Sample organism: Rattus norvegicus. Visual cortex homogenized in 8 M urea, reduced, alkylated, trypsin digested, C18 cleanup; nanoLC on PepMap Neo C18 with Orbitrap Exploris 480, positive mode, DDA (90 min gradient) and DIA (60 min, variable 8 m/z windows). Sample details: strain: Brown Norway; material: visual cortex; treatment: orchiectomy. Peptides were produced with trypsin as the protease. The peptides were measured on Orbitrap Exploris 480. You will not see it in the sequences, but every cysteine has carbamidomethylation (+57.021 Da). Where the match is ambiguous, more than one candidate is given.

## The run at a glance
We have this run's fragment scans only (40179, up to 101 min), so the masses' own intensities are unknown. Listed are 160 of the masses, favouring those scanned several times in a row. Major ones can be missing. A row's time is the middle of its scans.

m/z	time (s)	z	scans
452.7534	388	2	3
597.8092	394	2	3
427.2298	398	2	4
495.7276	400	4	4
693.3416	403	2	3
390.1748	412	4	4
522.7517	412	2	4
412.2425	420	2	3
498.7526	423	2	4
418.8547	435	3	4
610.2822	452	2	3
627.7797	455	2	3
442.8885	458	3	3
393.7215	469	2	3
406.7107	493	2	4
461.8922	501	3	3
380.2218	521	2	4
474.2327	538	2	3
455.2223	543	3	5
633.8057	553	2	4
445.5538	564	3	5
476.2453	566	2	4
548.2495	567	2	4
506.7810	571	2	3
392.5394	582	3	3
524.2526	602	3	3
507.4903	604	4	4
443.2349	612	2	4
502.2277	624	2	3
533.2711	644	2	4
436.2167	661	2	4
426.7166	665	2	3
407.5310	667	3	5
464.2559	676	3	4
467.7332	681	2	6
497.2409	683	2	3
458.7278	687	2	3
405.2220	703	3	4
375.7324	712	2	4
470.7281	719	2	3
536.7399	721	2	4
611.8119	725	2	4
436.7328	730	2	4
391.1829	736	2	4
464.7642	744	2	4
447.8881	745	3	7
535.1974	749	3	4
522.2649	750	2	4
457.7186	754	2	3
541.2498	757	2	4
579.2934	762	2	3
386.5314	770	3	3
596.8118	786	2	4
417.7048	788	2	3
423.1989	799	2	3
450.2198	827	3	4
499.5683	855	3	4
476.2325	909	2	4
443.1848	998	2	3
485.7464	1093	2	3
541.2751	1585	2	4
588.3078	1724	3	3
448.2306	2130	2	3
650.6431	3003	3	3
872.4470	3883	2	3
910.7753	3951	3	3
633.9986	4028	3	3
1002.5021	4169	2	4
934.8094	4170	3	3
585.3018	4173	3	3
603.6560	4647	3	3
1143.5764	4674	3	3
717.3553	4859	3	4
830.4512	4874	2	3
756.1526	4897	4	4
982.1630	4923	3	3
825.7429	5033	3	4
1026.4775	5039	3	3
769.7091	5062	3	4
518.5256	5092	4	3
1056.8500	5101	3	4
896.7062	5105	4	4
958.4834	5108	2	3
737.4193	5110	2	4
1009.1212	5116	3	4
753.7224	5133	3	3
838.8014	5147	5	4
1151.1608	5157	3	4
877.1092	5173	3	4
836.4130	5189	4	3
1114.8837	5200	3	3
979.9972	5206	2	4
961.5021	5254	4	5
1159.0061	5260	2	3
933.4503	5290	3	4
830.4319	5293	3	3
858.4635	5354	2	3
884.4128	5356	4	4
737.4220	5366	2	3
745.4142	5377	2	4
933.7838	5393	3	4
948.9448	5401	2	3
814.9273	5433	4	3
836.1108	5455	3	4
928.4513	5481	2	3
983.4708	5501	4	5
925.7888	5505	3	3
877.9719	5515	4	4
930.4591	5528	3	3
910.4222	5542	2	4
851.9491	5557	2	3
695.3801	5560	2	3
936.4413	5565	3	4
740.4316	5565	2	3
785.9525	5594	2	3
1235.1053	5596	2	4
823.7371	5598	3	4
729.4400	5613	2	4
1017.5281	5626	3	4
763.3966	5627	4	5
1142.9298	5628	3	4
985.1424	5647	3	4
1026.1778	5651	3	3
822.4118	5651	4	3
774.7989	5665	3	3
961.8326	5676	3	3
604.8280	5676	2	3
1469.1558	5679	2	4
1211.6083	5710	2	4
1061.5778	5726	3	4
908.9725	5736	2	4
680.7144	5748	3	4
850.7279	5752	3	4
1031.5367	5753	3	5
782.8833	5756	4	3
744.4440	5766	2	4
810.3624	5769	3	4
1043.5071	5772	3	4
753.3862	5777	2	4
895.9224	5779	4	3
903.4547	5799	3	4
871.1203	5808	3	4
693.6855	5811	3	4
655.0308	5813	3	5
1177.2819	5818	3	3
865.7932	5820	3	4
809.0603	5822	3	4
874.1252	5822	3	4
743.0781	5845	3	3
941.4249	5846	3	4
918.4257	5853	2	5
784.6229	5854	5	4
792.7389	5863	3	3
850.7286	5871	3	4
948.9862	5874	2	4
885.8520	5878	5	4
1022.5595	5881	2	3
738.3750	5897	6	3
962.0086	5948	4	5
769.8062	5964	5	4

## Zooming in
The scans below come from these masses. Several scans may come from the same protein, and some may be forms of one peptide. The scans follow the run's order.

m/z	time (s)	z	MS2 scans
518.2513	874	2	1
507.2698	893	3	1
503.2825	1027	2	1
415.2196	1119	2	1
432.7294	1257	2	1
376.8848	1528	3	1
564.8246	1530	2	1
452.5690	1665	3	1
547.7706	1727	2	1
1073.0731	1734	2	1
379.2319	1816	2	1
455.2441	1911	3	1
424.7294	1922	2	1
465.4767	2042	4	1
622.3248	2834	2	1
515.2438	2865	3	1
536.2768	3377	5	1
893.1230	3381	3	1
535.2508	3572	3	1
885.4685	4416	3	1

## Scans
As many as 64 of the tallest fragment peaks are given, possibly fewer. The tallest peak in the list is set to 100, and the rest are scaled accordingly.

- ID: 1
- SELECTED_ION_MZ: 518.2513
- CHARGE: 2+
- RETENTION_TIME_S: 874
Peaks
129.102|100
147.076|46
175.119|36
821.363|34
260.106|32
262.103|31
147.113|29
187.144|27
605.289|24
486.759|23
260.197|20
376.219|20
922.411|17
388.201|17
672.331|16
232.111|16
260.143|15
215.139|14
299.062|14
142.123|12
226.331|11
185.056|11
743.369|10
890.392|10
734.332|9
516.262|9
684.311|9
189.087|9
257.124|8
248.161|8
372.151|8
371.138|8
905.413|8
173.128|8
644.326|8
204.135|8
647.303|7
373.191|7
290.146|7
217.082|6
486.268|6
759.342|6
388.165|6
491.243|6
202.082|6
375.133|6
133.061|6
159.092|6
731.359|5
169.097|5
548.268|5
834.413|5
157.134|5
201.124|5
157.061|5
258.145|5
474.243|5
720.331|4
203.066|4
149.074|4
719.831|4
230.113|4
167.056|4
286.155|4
Matched peaks: 129.102 y1-H2O; 147.113 y1; 187.144 a2; 215.139 b2; 230.113 int. GAT; 248.161 y2; 376.219 y4; 491.243 y5; 548.268 y6; 605.289 y7; 734.332 y8; 821.363 y9; 922.411 y10
Assignment: ITSEGGDGATK
Confidence in the match: 0.99
Likely also present: MKQQMQDQ [z=2] - 147.076 y1; 260.143 b2; 262.103 y2; 388.201 b3; 516.262 b4; 647.303 b5; 890.392 b7; 905.413 y7

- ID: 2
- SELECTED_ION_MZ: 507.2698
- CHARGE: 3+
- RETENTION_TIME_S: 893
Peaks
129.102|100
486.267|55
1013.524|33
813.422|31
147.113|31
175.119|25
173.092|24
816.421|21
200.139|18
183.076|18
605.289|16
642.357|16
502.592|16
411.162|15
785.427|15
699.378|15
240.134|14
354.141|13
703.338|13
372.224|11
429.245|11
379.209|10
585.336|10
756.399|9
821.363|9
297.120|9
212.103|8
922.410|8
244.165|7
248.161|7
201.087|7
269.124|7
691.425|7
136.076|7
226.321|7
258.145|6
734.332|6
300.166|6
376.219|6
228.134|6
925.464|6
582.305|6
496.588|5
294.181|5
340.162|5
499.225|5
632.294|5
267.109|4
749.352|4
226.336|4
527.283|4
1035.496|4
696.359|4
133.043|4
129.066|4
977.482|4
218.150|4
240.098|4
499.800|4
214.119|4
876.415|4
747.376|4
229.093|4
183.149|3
Compared with scan 1, the neutral mass is about 484.30 Da heavier. Shared peaks include scan 1's y1, y2, y4, y7, y8, y9 and y10.
Matched peaks: 129.102 y1-H2O; 147.113 y1; 248.161 y2; 376.219 y4; 582.305 y12++; 605.289 y7; 696.359 y14++; 734.332 y8; 821.363 y9; 922.410 y10; 1035.496 y11
Assignment: KVEKITSEGGDGATK
Confidence in the match: 0.90
Likely also present: EAGGGGVGGPGAK [z=2] - 201.087 b2; 218.150 y2; 372.224 y4; 429.245 y5; 486.267 y6; 585.336 y7; 642.357 y8; 699.378 y9; 756.399 y10; 813.422 y11

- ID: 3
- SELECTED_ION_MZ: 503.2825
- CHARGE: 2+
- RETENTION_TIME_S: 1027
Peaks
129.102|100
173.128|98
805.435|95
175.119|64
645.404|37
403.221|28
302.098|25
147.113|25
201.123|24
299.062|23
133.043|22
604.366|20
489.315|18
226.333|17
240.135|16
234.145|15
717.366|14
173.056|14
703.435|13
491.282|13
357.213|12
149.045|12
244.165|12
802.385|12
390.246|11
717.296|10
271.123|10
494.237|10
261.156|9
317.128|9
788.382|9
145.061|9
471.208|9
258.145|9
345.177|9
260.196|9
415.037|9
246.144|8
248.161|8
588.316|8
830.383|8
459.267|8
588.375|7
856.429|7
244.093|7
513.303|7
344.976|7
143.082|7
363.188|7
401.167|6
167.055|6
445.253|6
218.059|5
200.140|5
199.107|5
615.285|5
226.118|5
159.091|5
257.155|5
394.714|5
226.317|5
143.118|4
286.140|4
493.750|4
Matched peaks: 133.043 imm C(cam); 173.128 a2; 175.119 y1; 201.123 b2; 317.128 int. VCG; 390.246 y3; 403.221 y7++; 489.315 y4; 645.404 y6; 805.435 y7
Assignment: TVCGVVSKR
Confidence in the match: 0.90
Likely also present: DGEVIKESK [z=2] - 147.113 y1; 173.056 b2; 234.145 y2; 302.098 b3; 363.188 y3; 401.167 b4; 491.282 y4; 604.366 y5; 703.435 y6

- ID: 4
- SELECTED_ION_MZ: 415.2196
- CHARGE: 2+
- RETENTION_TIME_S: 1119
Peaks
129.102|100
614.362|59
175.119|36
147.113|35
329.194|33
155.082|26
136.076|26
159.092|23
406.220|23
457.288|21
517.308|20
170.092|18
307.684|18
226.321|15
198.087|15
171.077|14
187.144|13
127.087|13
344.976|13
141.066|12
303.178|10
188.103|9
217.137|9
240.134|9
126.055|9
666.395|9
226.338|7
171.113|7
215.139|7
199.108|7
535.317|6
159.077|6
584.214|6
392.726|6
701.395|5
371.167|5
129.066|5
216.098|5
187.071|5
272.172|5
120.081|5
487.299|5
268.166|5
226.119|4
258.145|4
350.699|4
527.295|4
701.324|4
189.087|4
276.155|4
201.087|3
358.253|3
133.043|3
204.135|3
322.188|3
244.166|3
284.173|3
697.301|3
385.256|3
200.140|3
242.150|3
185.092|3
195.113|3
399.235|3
Matched peaks: 159.077 a2; 159.092 imm W; 175.119 y1; 187.071 b2; 272.172 y2; 322.188 y5++; 329.194 y3; 350.699 y6++; 457.288 y4
Assignment: EGWKGPR
Confidence in the match: 0.99

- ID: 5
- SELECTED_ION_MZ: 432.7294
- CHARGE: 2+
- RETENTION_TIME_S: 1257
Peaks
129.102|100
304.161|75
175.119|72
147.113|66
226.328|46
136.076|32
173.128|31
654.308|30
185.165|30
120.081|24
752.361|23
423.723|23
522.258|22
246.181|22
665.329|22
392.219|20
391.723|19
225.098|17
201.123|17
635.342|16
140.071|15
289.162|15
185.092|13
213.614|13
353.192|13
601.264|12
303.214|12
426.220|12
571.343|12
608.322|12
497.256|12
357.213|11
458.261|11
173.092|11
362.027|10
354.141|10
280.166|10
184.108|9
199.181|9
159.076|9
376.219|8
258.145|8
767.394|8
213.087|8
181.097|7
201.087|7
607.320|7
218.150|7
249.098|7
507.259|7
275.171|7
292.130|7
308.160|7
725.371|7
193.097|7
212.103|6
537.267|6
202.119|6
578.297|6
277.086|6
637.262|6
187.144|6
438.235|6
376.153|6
Matched peaks: 129.102 y1-H2O; 147.113 y1; 202.119 a2; 212.103 b2-H2O; 213.087 b2-NH3; 246.181 y2; 357.213 y3-H2O; 423.723 prec-H2O++; 458.261 y4-CH4SO; 522.258 y4; 571.343 y5-CH4SO; 601.264 b5-H2O; 635.342 y5
Assignment: QTLM(ox)EVK
Confidence in the match: 0.99
Likely also present: SHEVKAEGYEVAHGGR [z=4] - 175.119 y1; 225.098 b2; 289.162 y3; 354.141 b3; 426.220 y4; 497.256 y5; 725.371 y7

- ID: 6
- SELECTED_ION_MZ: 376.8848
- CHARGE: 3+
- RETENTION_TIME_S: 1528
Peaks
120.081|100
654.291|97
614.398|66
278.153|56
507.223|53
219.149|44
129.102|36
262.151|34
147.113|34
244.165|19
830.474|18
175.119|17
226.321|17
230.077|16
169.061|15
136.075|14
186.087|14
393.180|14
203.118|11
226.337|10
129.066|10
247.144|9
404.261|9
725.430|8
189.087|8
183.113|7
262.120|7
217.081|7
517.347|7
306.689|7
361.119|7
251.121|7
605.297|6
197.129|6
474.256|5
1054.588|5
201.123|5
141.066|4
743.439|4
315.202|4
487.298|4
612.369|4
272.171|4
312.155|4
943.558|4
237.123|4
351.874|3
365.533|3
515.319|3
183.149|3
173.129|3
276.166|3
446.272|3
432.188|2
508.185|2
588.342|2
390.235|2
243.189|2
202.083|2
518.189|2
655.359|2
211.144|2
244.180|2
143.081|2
Matched peaks: 169.061 b2-NH3; 175.119 y1; 186.087 b2; 276.166 y2; 404.261 y3; 517.347 y4; 614.398 y5; 725.430 y6-H2O; 743.439 y6; 830.474 y7; 943.558 y8; 1054.588 y9-NH3
Assignment: GQISEPLKTR
Confidence in the match: 0.99

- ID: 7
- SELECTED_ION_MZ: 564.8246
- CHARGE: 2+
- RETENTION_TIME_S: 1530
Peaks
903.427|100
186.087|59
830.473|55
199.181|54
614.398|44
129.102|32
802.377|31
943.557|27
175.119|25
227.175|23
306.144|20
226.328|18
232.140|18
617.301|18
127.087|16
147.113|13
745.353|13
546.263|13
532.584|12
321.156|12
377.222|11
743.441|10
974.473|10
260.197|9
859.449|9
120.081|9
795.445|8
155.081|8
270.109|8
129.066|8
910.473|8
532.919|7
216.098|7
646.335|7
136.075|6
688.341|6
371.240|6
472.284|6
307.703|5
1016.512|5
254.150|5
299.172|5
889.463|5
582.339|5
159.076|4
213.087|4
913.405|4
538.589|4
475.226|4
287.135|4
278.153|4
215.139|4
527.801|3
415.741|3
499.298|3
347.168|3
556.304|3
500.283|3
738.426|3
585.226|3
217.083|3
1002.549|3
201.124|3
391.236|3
Same neutral mass as scan 6, at another charge and at about the same time. Shared peaks include scan 6's b2, y1, y5, y6, y7 and y8.
Matched peaks: 175.119 y1; 186.087 b2; 299.172 b3; 307.703 y5++; 415.741 y7++; 472.284 y8++; 527.801 y9-NH3++; 556.304 prec-NH3++; 614.398 y5; 743.441 y6; 830.473 y7; 943.557 y8
Assignment: GQISEPLKTR
Confidence in the match: 0.99
Likely also present: IITGGAAAQDGR [z=2] - 227.175 b2; 232.140 y2; 347.168 y3; 475.226 y4; 546.263 y5; 617.301 y6; 688.341 y7; 802.377 y9; 903.427 y10; 1016.512 y11

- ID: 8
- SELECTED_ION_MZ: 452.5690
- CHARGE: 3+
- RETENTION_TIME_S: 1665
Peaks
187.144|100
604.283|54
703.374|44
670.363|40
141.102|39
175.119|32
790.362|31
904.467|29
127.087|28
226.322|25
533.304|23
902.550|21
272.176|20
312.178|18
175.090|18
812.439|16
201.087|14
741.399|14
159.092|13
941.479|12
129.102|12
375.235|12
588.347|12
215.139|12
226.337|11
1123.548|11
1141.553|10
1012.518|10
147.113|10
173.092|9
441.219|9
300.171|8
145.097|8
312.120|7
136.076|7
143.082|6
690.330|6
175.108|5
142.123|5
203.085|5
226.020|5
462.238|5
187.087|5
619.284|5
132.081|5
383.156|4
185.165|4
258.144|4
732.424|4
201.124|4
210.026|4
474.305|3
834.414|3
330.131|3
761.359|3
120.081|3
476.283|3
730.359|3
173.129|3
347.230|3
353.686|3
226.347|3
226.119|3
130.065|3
Matched peaks: 175.119 y1; 187.144 a2; 215.139 b2; 258.144 int. GTV; 312.120 int. EAE-H2O; 330.131 int. EAE; 375.235 y3; 462.238 y9-H2O++; 476.283 y4; 533.304 y5; 670.363 y6; 741.399 y7; 812.439 y8; 941.479 y9; 1012.518 y10; 1123.548 y11-H2O; 1141.553 y11
Assignment: TIEAEAAHGTVTR
Confidence in the match: 0.99
Likely also present: AMDNVTVR [z=2] - 203.085 b2; 474.305 y4; 588.347 y5; 703.374 y6; 834.414 y7

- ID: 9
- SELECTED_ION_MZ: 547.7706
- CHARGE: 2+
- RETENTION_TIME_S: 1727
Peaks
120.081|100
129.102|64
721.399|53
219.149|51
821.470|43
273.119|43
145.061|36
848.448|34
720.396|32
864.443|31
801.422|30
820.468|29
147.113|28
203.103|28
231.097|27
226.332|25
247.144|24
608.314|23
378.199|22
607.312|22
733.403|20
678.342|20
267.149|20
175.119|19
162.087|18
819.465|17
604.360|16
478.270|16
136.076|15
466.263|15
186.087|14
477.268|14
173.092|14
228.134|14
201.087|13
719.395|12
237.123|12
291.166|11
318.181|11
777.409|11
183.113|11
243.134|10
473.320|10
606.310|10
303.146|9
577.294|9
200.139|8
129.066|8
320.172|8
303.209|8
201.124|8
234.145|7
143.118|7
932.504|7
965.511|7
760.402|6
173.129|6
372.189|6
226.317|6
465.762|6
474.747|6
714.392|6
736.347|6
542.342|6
Matched peaks: 129.102 y1-H2O; 147.113 y1; 203.103 a2; 231.097 b2; 473.320 y4; 604.360 y5; 733.403 y6; 864.443 y7
Assignment: TEMEMGLRK
Confidence in the match: 0.90
Likely also present: FVAVTSSNAAK [z=2] - 247.144 b2; 318.181 b3; 577.294 y6; 678.342 y7; 777.409 y8; 848.448 y9

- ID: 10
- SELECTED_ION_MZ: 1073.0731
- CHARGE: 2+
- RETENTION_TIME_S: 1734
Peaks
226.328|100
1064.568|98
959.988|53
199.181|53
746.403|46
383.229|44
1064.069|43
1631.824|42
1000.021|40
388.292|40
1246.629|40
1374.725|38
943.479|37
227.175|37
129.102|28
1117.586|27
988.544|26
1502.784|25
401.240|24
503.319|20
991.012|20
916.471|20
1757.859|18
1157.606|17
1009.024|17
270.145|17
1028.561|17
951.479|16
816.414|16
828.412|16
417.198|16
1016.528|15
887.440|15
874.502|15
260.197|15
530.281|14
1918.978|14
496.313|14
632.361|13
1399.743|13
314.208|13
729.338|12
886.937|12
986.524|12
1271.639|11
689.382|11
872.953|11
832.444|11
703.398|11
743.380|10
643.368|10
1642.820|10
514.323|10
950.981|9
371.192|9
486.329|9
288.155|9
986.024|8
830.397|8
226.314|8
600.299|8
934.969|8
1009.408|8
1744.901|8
Matched peaks: 129.102 y1-H2O; 260.197 y2; 388.292 y3; 503.319 y4; 934.969 b17-NH3++; 943.479 b17++; 991.012 b18-H2O++; 1000.021 b18++; 1016.528 y18++; 1064.069 prec-H2O++; 1064.568 prec-NH3++; 1374.725 y12; 1642.820 b15; 1757.859 b16
Assignment: IEN(deam)ALKTIESANQQTDKLK
Confidence in the match: 0.45
Close rivals: anything else, 0.55

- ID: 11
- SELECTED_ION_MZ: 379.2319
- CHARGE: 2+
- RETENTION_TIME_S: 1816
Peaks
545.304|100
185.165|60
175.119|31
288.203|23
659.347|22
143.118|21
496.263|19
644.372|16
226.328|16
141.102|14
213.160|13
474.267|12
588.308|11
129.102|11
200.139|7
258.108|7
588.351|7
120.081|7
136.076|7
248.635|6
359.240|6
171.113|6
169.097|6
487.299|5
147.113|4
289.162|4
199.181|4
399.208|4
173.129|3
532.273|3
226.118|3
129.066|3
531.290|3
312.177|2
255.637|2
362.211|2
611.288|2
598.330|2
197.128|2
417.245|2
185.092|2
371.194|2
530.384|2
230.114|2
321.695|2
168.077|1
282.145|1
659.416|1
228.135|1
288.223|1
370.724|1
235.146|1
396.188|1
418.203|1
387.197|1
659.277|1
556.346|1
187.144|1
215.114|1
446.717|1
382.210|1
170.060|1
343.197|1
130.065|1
Matched peaks: 129.066 int. AG; 143.118 int. VA-CO; 171.113 int. VA; 175.119 y1; 185.165 a2; 213.160 b2; 228.135 int. VAG; 258.108 int. AGE; 288.203 y2; 371.194 int. AGEL; 417.245 y3; 474.267 y4; 545.304 y5; 644.372 y6
Assignment: LVAGELR
Confidence in the match: 0.99

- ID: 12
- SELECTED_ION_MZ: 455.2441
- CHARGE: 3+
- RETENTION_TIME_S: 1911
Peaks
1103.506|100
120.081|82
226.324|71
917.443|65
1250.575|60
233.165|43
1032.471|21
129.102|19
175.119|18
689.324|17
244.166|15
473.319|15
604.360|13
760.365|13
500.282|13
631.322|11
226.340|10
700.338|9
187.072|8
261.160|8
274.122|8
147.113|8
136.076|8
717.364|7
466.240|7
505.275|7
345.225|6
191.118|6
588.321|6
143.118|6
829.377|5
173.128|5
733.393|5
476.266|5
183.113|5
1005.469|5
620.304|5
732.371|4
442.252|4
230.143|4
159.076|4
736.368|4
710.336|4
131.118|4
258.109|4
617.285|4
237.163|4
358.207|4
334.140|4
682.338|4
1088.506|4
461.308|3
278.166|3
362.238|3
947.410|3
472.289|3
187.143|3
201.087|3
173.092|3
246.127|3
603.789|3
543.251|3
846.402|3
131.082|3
Compared with scan 9, this peptide measures about 269.18 Da heavier. Recurring here: that scan's y1, y4 and y5. Moved by the same mass: scan 9's b2 to 500.282 (b4 here).
Matched peaks: 129.102 y1-H2O; 147.113 y1; 237.163 y4++; 472.289 a4; 473.319 y4; 500.282 b4; 604.360 y5; 631.322 b5; 732.371 a6; 760.365 b6
Assignment: LRTEMEMGLRK
Confidence in the match: 0.90
Likely also present: LFADAEEEQRR [z=3] - 175.119 y1; 261.160 b2; 588.321 y4; 717.364 y5; 846.402 y6; 917.443 y7; 1032.471 y8; 1103.506 y9; 1250.575 y10

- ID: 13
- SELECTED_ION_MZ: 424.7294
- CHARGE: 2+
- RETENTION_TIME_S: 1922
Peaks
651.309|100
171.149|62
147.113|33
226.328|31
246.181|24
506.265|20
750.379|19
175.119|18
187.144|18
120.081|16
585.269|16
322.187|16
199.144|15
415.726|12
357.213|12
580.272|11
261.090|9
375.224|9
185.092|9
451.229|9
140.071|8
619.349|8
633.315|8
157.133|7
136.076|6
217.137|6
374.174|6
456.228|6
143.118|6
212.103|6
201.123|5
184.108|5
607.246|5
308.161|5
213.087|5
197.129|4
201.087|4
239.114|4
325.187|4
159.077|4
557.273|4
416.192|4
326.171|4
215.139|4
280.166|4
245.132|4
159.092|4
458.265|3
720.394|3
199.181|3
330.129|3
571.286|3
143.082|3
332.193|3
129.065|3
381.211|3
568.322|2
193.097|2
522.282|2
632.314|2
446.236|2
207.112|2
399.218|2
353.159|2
Compared with scan 5, this peptide measures about 16.00 Da lighter. Shared peaks include that scan's y1 and y2. Moved by the same mass: that scan's y4 to 506.265, y5 to 619.349.
Matched peaks: 147.113 y1; 212.103 b2-H2O; 213.087 b2-NH3; 246.181 y2; 325.187 b3-H2O; 326.171 b3-NH3; 357.213 y3-H2O; 374.174 int. LME; 375.224 y3; 415.726 prec-H2O++; 456.228 b4-H2O; 506.265 y4; 585.269 b5-H2O; 619.349 y5; 720.394 y6
Assignment: QTLMEVK
Confidence in the match: 0.99

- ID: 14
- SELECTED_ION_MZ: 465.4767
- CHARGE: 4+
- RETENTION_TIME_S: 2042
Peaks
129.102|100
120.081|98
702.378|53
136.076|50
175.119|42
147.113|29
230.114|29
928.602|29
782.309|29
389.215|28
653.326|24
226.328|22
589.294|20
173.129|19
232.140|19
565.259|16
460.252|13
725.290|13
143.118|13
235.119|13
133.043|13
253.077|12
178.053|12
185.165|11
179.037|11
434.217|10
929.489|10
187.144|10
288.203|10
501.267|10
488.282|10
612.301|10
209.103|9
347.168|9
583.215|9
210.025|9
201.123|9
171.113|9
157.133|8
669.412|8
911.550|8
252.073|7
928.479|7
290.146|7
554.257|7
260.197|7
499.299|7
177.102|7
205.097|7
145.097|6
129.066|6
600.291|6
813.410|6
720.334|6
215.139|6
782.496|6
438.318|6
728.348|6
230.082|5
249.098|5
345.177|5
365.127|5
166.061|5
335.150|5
Matched peaks: 120.081 imm F; 136.076 imm Y; 175.119 y1; 209.103 b2; 290.146 y2; 389.215 y3; 488.282 y4
Assignment: HAHGDQYKATDFVVDR
Confidence in the match: 0.90

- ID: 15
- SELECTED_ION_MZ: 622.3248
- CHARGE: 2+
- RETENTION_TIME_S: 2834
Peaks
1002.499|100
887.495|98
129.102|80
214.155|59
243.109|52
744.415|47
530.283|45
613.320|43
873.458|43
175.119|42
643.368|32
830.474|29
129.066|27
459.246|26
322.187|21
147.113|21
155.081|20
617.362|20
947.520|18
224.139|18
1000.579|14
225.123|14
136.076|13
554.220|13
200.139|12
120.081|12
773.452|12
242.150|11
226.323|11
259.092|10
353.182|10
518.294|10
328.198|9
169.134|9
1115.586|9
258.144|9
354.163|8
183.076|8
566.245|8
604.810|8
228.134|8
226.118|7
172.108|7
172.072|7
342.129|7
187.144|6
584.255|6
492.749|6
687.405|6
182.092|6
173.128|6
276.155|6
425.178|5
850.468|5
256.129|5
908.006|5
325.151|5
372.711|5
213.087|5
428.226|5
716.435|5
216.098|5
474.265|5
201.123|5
Matched peaks: 120.081 imm F; 175.119 y1; 214.155 a2; 224.139 b2-H2O; 225.123 b2-NH3; 242.150 b2; 259.092 int. EE; 322.187 y2; 353.182 b3-H2O; 354.163 b3-NH3; 372.711 y6++; 428.226 y7-H2O++; 459.246 y3; 492.749 y8-H2O++; 530.283 y4; 584.255 b5-NH3; 613.320 prec-H2O++; 643.368 y5; 744.415 y6; 873.458 y7; 1002.499 y8; 1115.586 y9
Assignment: QIEETLAHFR
Confidence in the match: 0.99
Likely also present: AGNLGGGVVTIER [z=2] - 129.066 b2; 243.109 b3; 518.294 y4; 617.362 y5; 716.435 y6; 773.452 y7; 830.474 y8; 887.495 y9; 1000.579 y10

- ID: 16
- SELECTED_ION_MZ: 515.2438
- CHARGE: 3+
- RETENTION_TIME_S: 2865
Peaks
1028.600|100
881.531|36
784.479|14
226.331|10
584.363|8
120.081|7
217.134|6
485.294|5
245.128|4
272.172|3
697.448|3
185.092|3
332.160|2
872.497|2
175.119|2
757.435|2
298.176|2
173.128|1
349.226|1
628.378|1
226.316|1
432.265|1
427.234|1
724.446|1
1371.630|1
Matched peaks: 175.119 y1; 1371.630 y12
Assignment: ATDCEGHDVASLLR
Confidence in the match: 0.60
Close rivals: anything else, 0.40

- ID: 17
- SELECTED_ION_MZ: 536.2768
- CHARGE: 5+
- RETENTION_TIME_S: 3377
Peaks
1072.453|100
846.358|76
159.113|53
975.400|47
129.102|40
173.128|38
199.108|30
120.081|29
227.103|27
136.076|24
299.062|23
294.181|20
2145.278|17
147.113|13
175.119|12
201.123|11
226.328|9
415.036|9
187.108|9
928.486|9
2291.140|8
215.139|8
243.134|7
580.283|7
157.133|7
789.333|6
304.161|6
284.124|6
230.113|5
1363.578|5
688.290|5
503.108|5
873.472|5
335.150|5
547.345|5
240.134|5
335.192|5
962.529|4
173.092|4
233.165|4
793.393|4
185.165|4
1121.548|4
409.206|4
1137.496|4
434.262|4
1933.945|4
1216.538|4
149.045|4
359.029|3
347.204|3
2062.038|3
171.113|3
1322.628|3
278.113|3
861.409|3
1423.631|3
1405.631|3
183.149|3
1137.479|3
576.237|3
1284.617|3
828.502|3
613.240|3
Matched peaks: 120.081 imm F; 129.102 y1-H2O; 147.113 y1; 159.113 a2; 187.108 b2; 335.192 y3; 434.262 y4; 547.345 y5; 1933.945 y16; 2062.038 y17; 2291.140 y19
Assignment: SVTVTQKVEEHEETFEEKLVSTK
Confidence in the match: 0.90

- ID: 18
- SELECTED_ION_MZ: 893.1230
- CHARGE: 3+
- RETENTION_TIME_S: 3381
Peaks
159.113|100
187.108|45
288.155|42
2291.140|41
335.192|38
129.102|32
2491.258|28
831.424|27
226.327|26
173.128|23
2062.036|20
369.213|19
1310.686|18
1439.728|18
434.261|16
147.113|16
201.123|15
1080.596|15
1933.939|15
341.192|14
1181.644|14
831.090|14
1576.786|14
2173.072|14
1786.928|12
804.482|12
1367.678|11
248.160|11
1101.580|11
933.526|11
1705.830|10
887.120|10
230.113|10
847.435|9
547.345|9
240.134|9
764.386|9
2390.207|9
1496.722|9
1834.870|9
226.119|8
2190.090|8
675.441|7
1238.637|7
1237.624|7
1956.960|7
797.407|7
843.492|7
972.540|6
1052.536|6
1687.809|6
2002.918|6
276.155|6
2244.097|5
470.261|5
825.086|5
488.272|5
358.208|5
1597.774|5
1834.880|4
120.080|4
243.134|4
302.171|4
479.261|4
Same neutral mass as scan 17, in a different charge state and at about the same time. Shared peaks include scan 17's b2, y1, y3, y4, y5, y16, y17 and y19.
Matched peaks: 120.080 imm F; 129.102 y1-H2O; 147.113 y1; 159.113 a2; 173.128 int. VT-CO; 187.108 b2; 201.123 int. VT; 230.113 int. TQ; 248.160 y2; 288.155 b3; 302.171 int. TVT; 335.192 y3; 358.208 int. TQK; 369.213 b4-H2O; 434.261 y4; 470.261 b5-H2O; 488.272 b5; 547.345 y5; 675.441 y6; 797.407 y20+++; 804.482 y7; 831.090 y21+++; 831.424 y21+++ isotope; 843.492 b8; 887.120 prec-H2O+++; 933.526 y8; 972.540 b9; 1080.596 y9; 1101.580 b10; 1181.644 y10; 1237.624 y21-NH3++; 1238.637 b11; 1310.686 y11; 1367.678 b12; 1439.728 y12; 1496.722 b13; 1576.786 y13; 1597.774 b14; 1687.809 y14-H2O; 1705.830 y14; 1834.870 y15; 1933.939 y16; 2002.918 b17; 2062.036 y17; 2173.072 y18-NH3; 2190.090 y18; 2244.097 b19; 2291.140 y19; 2390.207 y20; 2491.258 y21
Assignment: SVTVTQKVEEHEETFEEKLVSTK
Confidence in the match: 0.99

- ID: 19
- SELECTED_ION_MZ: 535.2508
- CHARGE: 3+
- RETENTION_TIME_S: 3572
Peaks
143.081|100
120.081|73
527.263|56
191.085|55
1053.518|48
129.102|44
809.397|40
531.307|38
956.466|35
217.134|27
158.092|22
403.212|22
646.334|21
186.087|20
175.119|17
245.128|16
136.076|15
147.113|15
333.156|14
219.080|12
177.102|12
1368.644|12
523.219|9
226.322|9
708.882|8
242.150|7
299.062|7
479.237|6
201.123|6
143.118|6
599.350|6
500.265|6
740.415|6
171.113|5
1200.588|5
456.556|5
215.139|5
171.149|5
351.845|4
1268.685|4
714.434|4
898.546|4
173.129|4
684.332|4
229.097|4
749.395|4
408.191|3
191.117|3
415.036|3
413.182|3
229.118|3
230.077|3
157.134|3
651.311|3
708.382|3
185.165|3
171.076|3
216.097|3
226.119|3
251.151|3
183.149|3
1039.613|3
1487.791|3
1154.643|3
Matched peaks: 120.081 imm F; 136.076 imm Y; 158.092 y1-NH3; 175.119 y1; 186.087 int. QG; 191.085 a2; 217.134 int. FP-CO; 219.080 b2; 245.128 int. FP; 333.156 int. QGF; 403.212 y3; 408.191 int. PFY; 523.219 int. PFYD; 527.263 y8++; 531.307 y4; 646.334 y5; 651.311 int. PFYDK; 684.332 y11-H2O++; 809.397 y6; 956.466 y7; 1053.518 y8; 1200.588 y9; 1368.644 y11-NH3
Assignment: SMQGFPFYDKPMR
Confidence in the match: 0.99

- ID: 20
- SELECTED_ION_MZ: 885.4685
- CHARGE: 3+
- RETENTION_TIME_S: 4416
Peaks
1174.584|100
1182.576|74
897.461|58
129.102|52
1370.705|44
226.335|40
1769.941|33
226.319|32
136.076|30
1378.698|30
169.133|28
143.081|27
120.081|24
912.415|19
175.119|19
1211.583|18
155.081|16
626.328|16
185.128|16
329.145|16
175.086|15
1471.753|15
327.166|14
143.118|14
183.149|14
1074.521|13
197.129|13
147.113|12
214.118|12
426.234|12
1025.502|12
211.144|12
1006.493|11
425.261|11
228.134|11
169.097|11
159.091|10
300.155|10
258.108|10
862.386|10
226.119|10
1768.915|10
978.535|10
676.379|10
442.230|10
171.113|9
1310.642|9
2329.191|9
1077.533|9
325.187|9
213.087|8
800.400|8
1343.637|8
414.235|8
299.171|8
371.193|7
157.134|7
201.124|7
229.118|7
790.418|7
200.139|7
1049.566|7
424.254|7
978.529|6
Matched peaks: 143.118 a2; 171.113 b2; 175.119 y1; 228.134 int. VGA; 299.171 b3; 325.187 int. VQP; 424.254 int. VQPV; 626.328 b8; 800.400 y7; 897.461 y8; 978.535 b12; 1049.566 b13; 1182.576 y11; 1378.698 y13
Assignment: AVQGGAAAPVVGAVQPVPGMPPMTQAPR
Confidence in the match: 0.90
Likely also present: AAADLMAYCEAHAKEDPLLTPVPASENPFREK [z=4] - 143.081 b2; 147.113 y1; 214.118 b3; 329.145 b4; 442.230 b5; 676.379 y5; 790.418 y6; 1006.493 y8; 1077.533 y9; 1174.584 y10; 1370.705 y12; 1471.753 y13

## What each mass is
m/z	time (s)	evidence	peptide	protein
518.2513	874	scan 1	ITSEGGDGATK	Nefm
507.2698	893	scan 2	KVEKITSEGGDGATK	Nefm
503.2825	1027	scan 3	TVCGVVSKR	Hk1
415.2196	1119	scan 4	EGWKGPR	Dazap1
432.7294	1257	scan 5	QTLM(ox)EVK	Hk1
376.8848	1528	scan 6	GQISEPLKTR	Hk1
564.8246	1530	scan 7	GQISEPLKTR	Hk1
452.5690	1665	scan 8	TIEAEAAHGTVTR	Idh2
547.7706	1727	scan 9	TEMEMGLRK	Hk1
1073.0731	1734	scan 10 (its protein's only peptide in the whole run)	IEN(deam)ALKTIESANQQTDKLK (only a guess)	Signal recognition particle subunit SRP72 (A6JCW4), if the peptide is right (rests on one peptide)
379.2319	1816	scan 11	LVAGELR	Igsf8
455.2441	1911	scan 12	LRTEMEMGLRK	Hk1
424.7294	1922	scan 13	QTLMEVK	Hk1
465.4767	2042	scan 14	HAHGDQYKATDFVVDR	Idh2
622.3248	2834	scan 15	QIEETLAHFR	Hk1
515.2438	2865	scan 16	ATDCEGHDVASLLR (uncertain)	Hk1, if the peptide is right
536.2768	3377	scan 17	SVTVTQKVEEHEETFEEKLVSTK	Nefm
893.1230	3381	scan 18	SVTVTQKVEEHEETFEEKLVSTK	Nefm
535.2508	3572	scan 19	SMQGFPFYDKPMR	Snrpa
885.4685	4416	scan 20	AVQGGAAAPVVGAVQPVPGMPPMTQAPR	Snrpa

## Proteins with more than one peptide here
- Scans 1, 2, 17 and 18: 3 peptides of Neurofilament medium polypeptide (Nefm, P12839). These scans cover residues 787-801 and 806-828 of its 846 residues.
- Scans 3, 5, 6, 7, 9, 12, 13 and 15: 6 peptides of Hexokinase-1 (Hk1, P05708). These scans cover residues 469-478, 482-488, 491-501, 770-779 and 821-829 of its 918 residues. Scan 16 may belong here too.
- Scans 8 and 14: 2 peptides of Isocitrate dehydrogenase [NADP], mitochondrial (Idh2, P56574). These scans cover residues 173-188 and 341-353 of its 452 residues.
- Scans 19 and 20: 2 peptides of U1 small nuclear ribonucleoprotein A (Snrpa, A0A9K3Y6T2). These scans cover residues 71-83 and 124-151 of its 281 residues.